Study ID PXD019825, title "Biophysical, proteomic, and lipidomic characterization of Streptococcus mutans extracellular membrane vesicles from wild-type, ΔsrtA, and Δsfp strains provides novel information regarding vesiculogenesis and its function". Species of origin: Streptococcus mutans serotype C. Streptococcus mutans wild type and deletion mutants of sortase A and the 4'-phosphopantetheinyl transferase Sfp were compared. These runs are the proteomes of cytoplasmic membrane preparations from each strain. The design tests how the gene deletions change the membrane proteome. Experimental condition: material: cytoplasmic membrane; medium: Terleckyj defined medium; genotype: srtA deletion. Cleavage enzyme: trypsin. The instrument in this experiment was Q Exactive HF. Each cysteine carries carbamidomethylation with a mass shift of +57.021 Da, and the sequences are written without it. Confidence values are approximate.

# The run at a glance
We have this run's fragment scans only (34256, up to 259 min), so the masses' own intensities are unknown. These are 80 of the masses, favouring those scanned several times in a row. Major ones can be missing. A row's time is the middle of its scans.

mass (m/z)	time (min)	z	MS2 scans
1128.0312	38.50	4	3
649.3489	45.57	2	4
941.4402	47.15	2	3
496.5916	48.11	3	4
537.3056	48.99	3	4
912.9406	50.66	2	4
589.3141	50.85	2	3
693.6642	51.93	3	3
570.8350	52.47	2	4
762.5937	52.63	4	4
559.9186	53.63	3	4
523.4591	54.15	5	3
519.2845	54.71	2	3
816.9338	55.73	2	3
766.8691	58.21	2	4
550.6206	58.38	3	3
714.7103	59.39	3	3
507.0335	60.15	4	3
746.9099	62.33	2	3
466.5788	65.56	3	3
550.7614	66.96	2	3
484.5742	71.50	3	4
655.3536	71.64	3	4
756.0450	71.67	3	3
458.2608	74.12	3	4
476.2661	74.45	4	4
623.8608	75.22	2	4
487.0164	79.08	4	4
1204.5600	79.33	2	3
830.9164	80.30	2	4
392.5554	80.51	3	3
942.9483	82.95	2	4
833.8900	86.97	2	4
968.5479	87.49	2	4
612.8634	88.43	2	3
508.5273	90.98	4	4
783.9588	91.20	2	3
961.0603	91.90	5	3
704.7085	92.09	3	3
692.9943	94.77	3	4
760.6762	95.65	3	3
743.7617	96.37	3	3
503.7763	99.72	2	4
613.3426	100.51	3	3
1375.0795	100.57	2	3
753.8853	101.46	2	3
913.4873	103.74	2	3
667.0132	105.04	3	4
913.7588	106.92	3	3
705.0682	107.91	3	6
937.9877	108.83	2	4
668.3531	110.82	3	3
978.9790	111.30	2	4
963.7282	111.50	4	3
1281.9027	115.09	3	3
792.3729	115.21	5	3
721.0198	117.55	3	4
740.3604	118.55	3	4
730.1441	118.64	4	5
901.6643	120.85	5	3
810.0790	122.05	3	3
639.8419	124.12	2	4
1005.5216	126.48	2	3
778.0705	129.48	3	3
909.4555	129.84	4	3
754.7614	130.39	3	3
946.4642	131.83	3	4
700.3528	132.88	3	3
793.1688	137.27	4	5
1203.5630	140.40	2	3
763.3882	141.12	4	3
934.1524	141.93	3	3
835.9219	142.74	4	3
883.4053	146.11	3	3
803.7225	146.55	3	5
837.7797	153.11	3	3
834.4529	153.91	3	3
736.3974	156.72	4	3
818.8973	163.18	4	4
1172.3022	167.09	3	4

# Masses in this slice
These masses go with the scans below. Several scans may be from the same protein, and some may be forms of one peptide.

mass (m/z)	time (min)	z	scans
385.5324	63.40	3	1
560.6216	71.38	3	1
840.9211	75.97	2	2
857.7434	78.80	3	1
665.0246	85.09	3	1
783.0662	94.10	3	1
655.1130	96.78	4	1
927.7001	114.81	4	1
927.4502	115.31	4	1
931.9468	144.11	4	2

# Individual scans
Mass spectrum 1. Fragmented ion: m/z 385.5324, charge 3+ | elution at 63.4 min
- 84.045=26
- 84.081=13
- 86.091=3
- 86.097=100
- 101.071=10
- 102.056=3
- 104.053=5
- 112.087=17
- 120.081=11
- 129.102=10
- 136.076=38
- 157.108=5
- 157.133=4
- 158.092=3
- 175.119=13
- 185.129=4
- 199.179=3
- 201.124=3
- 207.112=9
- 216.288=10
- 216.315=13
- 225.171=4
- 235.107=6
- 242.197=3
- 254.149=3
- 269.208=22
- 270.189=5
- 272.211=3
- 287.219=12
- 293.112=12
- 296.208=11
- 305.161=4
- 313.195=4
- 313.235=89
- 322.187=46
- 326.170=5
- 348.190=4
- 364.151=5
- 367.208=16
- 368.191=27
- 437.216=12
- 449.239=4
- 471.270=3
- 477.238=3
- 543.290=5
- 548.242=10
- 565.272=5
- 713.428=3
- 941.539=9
Likeliest peptide: LAYEIQDFR [99%]
From: Small ribosomal subunit protein bS6 (rpsF, Q8DSD7)
Annotated peaks: 175.119 [y1], 322.187 [y2], 437.216 [y3], 565.272 [y4], 185.129 [b2], 348.190 [b3], 477.238 [b4], 157.108 [y1-H2O], 158.092 [y1-NH3], 305.161 [y2-NH3], 548.242 [y4-NH3], 157.133 [a2], 449.239 [a4], 207.112 [int(AY-CO)], 235.107 [int(AY)], 293.112 [int(YE)], 364.151 [int(AYE)], 84.045 [immonium E-H2O], 86.097 [immonium L/I], 101.071 [immonium Q], 102.056 [immonium E], 112.087 [immonium R-NH3], 120.081 [immonium F], 136.076 [immonium Y]

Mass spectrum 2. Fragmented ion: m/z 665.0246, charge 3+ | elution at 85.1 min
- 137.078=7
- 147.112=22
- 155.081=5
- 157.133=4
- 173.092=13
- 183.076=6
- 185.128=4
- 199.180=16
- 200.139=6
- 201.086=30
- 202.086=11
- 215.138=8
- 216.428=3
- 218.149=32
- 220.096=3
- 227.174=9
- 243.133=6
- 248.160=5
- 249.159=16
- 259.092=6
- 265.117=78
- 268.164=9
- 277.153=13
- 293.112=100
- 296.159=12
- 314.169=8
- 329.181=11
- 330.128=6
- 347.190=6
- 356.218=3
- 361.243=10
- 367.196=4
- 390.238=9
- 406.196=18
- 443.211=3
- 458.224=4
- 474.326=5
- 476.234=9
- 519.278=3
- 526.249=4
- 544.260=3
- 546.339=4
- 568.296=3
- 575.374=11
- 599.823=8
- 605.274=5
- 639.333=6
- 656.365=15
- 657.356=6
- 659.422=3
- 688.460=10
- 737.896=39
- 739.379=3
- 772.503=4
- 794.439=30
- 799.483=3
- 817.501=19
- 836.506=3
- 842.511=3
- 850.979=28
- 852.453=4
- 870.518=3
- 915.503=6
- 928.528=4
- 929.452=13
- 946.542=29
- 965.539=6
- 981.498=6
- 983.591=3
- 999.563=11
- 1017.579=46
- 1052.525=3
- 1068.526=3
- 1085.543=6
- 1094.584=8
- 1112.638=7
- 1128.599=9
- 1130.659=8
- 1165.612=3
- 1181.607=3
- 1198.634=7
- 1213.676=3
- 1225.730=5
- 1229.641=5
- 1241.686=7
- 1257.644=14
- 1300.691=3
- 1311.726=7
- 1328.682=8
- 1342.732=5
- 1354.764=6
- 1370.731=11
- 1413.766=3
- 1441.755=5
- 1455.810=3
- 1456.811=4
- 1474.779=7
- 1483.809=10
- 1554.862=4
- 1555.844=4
Likeliest peptide: YEILYIIRPNIEEEAK [99%]
From: Small ribosomal subunit protein bS6 (rpsF, Q8DSD7)
Annotated peaks: 147.112 [y1], 218.149 [y2], 347.190 [y3], 476.234 [y4], 605.274 [y5], 929.452 [y8], 1085.543 [y9], 1198.634 [y10], 599.823 [y10²⁺], 1311.726 [y11], 656.365 [y11²⁺], 1474.779 [y12], 737.896 [y12²⁺], 794.439 [y13²⁺], 850.979 [y14²⁺], 915.503 [y15²⁺], 293.112 [b2], 406.196 [b3], 519.278 [b4], 200.139 [y2-H2O], 329.181 [y3-H2O], 458.224 [y4-H2O], 1068.526 [y9-NH3], 1181.607 [y10-NH3], 265.117 [a2], 199.180 [int(IL-CO)], 215.138 [int(EI-CO)], 227.174 [int(IL)], 243.133 [int(EI)], 249.159 [int(LY-CO)], 259.092 [int(EE)], 277.153 [int(LY)], 330.128 [int(EEA)], 356.218 [int(EIL)], 390.238 [int(ILY)], 546.339 [int(YIIR)]
Probably co-isolated: EAIAEEITILTK (2+, m/z 665.88): 201.086 [b2], 248.160 [y2], 314.169 [b3], 361.243 [y3], 474.326 [y4], 575.374 [y5], 688.460 [y6], 817.501 [y7], 946.542 [y8], 1017.579 [y9], 1130.659 [y10]

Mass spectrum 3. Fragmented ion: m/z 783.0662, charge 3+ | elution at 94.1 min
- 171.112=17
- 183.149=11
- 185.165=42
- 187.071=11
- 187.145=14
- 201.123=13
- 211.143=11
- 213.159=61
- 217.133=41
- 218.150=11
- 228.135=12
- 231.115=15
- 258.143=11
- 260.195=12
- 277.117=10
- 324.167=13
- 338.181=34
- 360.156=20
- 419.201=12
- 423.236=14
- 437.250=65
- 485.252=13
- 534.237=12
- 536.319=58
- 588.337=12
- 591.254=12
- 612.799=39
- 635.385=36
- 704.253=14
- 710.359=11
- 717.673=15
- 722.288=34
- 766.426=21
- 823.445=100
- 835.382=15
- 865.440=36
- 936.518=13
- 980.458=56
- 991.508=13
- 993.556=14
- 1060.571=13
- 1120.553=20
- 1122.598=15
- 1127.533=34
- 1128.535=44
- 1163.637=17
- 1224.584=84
Likeliest peptide: ISHVVVMGIGEPFDNYDNVLK picked at isotope +1 [99%]
From: Probable dual-specificity RNA methyltransferase RlmN (rlmN, Q8DVG8)
Annotated peaks: 260.195 [y2], 588.337 [y5], 865.440 [y7], 980.458 [y8], 1127.533 [y9], 1224.584 [y10], 612.799 [y10²⁺], 201.123 [b2], 338.181 [b3], 437.250 [b4], 536.319 [b5], 635.385 [b6], 766.426 [b7], 823.445 [b8], 936.518 [b9], 993.556 [b10], 1122.598 [b11], 171.112 [int(GI)], 185.165 [int(VL-CO)], 187.071 [int(GE)], 213.159 [int(VL)], 228.135 [int(GIG)], 231.115 [int(VM)], 324.167 [int(SHV)], 360.156 [int(PFD)], 423.236 [int(SHVV)], 1128.535 [y9 iso1]

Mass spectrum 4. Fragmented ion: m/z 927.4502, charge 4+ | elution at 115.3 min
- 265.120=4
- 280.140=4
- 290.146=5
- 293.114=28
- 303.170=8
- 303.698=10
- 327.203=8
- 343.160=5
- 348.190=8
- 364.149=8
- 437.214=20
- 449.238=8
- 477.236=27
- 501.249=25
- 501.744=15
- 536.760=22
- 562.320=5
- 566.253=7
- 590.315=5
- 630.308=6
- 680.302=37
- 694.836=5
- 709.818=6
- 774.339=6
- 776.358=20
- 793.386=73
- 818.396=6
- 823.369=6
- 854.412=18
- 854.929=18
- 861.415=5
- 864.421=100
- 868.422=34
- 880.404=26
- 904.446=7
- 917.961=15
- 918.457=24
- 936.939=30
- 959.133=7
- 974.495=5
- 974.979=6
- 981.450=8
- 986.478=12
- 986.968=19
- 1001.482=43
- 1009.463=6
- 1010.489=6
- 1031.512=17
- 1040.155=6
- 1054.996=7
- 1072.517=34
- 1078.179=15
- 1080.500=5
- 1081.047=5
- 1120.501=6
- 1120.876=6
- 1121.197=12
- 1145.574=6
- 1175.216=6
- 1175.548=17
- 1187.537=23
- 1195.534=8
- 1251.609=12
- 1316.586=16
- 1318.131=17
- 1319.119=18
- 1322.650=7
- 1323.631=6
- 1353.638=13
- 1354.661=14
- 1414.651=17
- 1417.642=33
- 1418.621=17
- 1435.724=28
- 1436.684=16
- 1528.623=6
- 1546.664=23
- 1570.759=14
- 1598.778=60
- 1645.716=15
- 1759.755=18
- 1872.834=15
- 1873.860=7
Likeliest peptide: LAYEIQDFREGLYHVINVETEDAHALNEFDR [99%]
From: Small ribosomal subunit protein bS6 (rpsF, Q8DSD7)
Annotated peaks: 290.146 [y2], 437.214 [y3], 566.253 [y4], 680.302 [y5], 793.386 [y6], 864.421 [y7], 1001.482 [y8], 501.249 [y8²⁺], 1072.517 [y9], 536.760 [y9²⁺], 1187.537 [y10], 1316.586 [y11], 1417.642 [y12], 1546.664 [y13], 1645.716 [y14], 823.369 [y14²⁺], 1759.755 [y15], 880.404 [y15²⁺], 936.939 [y16²⁺], 986.478 [y17²⁺], 1054.996 [y18²⁺], 348.190 [b3], 477.236 [b4], 590.315 [b5], 1322.650 [b11], 1435.724 [b12], 1598.778 [b13], 868.422 [b14²⁺], 917.961 [b15²⁺], 974.495 [b16²⁺], 1031.512 [b17²⁺], 1081.047 [b18²⁺], 1145.574 [b19²⁺], 1318.131 [b22²⁺], 1353.638 [b23²⁺], 776.358 [y6-NH3], 1251.609 [b21-H2O²⁺], 449.238 [a4], 562.320 [a5], 265.120 [int(YE-CO)], 280.140 [int(AHA)], 293.114 [int(YE)], 327.203 [int(VIN)], 343.160 [int(NVE)], 364.149 [int(AYE)], 918.457 [b15²⁺ iso1]

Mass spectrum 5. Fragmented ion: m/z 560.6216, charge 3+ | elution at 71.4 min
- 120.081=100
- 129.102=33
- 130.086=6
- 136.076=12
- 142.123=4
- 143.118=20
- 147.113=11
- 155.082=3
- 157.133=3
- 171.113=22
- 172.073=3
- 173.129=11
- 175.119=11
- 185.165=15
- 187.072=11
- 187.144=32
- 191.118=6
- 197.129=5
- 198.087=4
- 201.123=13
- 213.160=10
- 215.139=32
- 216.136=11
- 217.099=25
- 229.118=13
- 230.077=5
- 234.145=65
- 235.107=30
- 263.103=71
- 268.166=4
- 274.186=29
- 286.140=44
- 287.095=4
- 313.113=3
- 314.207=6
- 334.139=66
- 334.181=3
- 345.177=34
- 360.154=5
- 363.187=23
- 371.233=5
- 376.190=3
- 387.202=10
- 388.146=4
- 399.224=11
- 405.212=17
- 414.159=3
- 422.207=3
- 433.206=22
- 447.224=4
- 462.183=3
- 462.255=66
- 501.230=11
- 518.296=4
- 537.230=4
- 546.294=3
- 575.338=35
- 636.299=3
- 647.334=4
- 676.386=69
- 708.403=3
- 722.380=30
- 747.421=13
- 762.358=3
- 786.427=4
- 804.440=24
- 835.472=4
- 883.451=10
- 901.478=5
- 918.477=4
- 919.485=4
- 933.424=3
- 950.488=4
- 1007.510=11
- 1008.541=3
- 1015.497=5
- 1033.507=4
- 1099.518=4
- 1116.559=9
Likeliest peptide: FDAVLTDNGATIVESK [99%]
From: Small ribosomal subunit protein bS6 (rpsF, Q8DSD7)
Annotated peaks: 147.113 [y1], 234.145 [y2], 363.187 [y3], 462.255 [y4], 575.338 [y5], 676.386 [y6], 747.421 [y7], 804.440 [y8], 918.477 [y9], 1033.507 [y10], 263.103 [b2], 334.139 [b3], 433.206 [b4], 546.294 [b5], 647.334 [b6], 762.358 [b7], 933.424 [b9], 129.102 [y1-H2O], 130.086 [y1-NH3], 216.136 [y2-H2O], 345.177 [y3-H2O], 786.427 [y8-H2O], 1015.497 [y10-H2O], 1116.559 [y11-H2O], 235.107 [a2], 405.212 [a4], 518.296 [a5], 172.073 [int(NG)], 185.165 [int(VL-CO)], 187.072 [int(DA)], 187.144 [int(LT-CO)], 197.129 [int(LT-H2O)], 201.123 [int(VE-CO)], 213.160 [int(VL)], 215.139 [int(LT)], 229.118 [int(VE)], 230.077 [int(DN)], 287.095 [int(DNG)], 314.207 [int(VLT)], 388.146 [int(TDNG)], 120.081 [immonium F], 919.485 [y9 iso1]
Probably co-isolated: LGDLYGLDVR (2+, m/z 560.80): 171.113 [b2], 175.119 [y1], 274.186 [y2], 286.140 [b3], 399.224 [b4], 722.380 [y6], 950.488 [y8], 1007.510 [y9]

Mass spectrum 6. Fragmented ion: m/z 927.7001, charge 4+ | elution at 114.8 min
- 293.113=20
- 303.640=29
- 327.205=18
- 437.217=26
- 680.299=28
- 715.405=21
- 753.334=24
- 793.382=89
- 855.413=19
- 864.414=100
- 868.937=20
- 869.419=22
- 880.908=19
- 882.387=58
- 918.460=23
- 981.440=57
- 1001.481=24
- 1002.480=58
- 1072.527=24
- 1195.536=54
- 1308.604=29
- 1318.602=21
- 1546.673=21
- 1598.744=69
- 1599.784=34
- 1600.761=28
Likeliest peptide: LAYEIQDFREGLYHVINVETEDAHALNEFDR picked at isotope +1 [50%]; or LAYEIQ[Deamidated]DFREGLYHVINVETEDAHALNEFDR [5%]
A deamidated peptide is hard to tell from a heavier isotope of the unmodified one.
From: Small ribosomal subunit protein bS6 (rpsF, Q8DSD7), if the peptide is right
Annotated peaks (best match): 437.217 [y3], 680.299 [y5], 793.382 [y6], 864.414 [y7], 1001.481 [y8], 1072.527 [y9], 1546.673 [y13], 327.205 [int(VIN)], 1002.480 [y8 iso1]

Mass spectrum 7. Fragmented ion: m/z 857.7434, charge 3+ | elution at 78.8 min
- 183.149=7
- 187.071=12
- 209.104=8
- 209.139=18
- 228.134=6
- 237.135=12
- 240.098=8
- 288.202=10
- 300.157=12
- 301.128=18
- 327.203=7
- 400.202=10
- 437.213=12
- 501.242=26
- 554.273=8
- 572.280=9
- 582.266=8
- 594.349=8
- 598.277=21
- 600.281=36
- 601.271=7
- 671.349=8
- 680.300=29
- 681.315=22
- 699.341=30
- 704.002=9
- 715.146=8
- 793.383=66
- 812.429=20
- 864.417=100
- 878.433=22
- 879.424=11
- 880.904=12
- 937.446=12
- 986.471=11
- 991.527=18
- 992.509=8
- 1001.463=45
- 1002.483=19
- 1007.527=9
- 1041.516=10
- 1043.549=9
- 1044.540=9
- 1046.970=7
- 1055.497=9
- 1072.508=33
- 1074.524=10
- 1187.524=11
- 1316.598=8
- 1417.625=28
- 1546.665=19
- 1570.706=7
Relative to scan 4, this peptide measures about 1135.56 Da lighter. Shared peaks include that scan's y8, y8²⁺, y9, y10, y11, y12, y13 and y17²⁺. Shifted by that mass: scan 4's b12 to 300.157 (b3 here).
Likeliest peptide: EGLYHVINVETEDAHALNEFDR [99%]
From: Small ribosomal subunit protein bS6 (rpsF, Q8DSD7)
Annotated peaks: 437.213 [y3], 680.300 [y5], 793.383 [y6], 864.417 [y7], 1001.463 [y8], 501.242 [y8²⁺], 1072.508 [y9], 1187.524 [y10], 1316.598 [y11], 1417.625 [y12], 1546.665 [y13], 986.471 [y17²⁺], 187.071 [b2], 300.157 [b3], 600.281 [b5], 699.341 [b6], 812.429 [b7], 1055.497 [y9-NH3], 582.266 [b5-H2O], 1007.527 [b9-H2O], 880.904 [b16-H2O²⁺], 937.446 [b17-H2O²⁺], 572.280 [a5], 671.349 [a6], 209.104 [int(AH)], 209.139 [int(HV-CO)], 228.134 [int(IN)], 237.135 [int(HV)], 301.128 [int(YH)], 327.203 [int(VIN)]

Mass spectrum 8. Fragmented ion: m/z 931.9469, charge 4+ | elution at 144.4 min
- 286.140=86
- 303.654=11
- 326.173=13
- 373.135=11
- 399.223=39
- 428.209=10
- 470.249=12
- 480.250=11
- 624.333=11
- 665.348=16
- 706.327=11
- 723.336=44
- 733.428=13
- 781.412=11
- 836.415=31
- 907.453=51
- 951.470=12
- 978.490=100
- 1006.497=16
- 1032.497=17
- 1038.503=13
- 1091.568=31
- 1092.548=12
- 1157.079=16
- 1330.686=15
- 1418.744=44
Likeliest peptide: unassigned

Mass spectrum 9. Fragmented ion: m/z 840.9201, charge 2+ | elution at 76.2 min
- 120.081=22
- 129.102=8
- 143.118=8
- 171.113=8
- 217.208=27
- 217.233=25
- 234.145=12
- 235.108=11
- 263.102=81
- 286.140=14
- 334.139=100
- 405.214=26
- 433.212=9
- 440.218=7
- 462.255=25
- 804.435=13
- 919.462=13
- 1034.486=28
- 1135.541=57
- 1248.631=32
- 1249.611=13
Relative to scan 5, the neutral mass is about 0.98 Da heavier. The peaks in common include scan 5's b2, b3, b4, y2, y4 and y8. Shifted by that mass: scan 5's y9 to 919.462, y10 to 1034.486.
Likeliest peptide: FDAVLTDN[Deamidated]GATIVESK [98%]
From: Small ribosomal subunit protein bS6 (rpsF, Q8DSD7)
Annotated peaks: 234.145 [y2], 462.255 [y4], 804.435 [y8], 919.462 [y9], 1034.486 [y10], 1135.541 [y11], 1248.631 [y12], 263.102 [b2], 334.139 [b3], 433.212 [b4], 129.102 [y1-H2O], 235.108 [a2], 405.214 [a4], 143.118 [int(AV-CO)], 171.113 [int(AV)], 286.140 [int(DAV)], 120.081 [immonium F]

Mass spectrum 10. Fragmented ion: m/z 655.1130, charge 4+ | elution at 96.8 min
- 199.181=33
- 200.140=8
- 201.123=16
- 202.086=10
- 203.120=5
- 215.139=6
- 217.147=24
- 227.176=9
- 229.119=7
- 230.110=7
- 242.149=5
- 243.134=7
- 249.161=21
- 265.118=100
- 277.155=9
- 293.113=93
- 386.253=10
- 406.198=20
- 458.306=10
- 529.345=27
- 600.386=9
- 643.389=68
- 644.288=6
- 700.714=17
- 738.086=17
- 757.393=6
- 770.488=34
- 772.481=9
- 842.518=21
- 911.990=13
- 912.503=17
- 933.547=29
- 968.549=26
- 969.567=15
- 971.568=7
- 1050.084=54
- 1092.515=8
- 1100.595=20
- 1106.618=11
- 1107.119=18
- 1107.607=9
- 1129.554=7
Relative to scan 2, this peptide measures about 624.37 Da heavier. The peaks in common include that scan's b2 and b3. Moved by the same mass, divided by the ion's charge: scan 2's y2 to 842.518 (y8 here), y3 to 971.568 (y9 here), y4 to 1100.595 (y10 here), y11²⁺ to 968.549 (y17²⁺ here), y12²⁺ to 1050.084 (y18²⁺ here).
Likeliest peptide: YEILYIIRPNIEEEAKNALVAR [90%]
From: Small ribosomal subunit protein bS6 (rpsF, Q8DSD7)
Annotated peaks: 458.306 [y4], 529.345 [y5], 643.389 [y6], 842.518 [y8], 971.568 [y9], 1100.595 [y10], 968.549 [y17²⁺], 1050.084 [y18²⁺], 1106.618 [y19²⁺], 738.086 [y19³⁺], 293.113 [b2], 406.198 [b3], 265.118 [a2], 199.181 [int(IL-CO)], 200.140 [int(AK)], 215.139 [int(EI-CO)], 227.176 [int(IL)], 243.134 [int(EI)], 249.161 [int(LY-CO)], 277.155 [int(LY)], 1107.119 [y19²⁺ iso1]

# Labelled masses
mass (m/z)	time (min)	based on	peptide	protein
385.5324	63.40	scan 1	LAYEIQDFR	rpsF
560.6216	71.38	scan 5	FDAVLTDNGATIVESK	rpsF
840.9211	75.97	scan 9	FDAVLTDN[Deamidated]GATIVESK	rpsF
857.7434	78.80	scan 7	EGLYHVINVETEDAHALNEFDR	rpsF
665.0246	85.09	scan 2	YEILYIIRPNIEEEAK	rpsF
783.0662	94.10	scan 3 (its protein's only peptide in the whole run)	ISHVVVMGIGEPFDNYDNVLK picked at isotope +1	rlmN (rests on one peptide)
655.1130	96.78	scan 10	YEILYIIRPNIEEEAKNALVAR	rpsF
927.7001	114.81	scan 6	LAYEIQDFREGLYHVINVETEDAHALNEFDR picked at isotope +1 (only a guess)	rpsF, if the peptide is right
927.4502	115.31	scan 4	LAYEIQDFREGLYHVINVETEDAHALNEFDR	rpsF
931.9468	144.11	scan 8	unassigned	-

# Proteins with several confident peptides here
- Scans 1, 2, 4, 5, 7, 9 and 10: 6 peptides of Small ribosomal subunit protein bS6 (rpsF, Q8DSD7). These scans cover residues 4-41 and 48-78 of its 96 residues. Scan 6 may belong here too.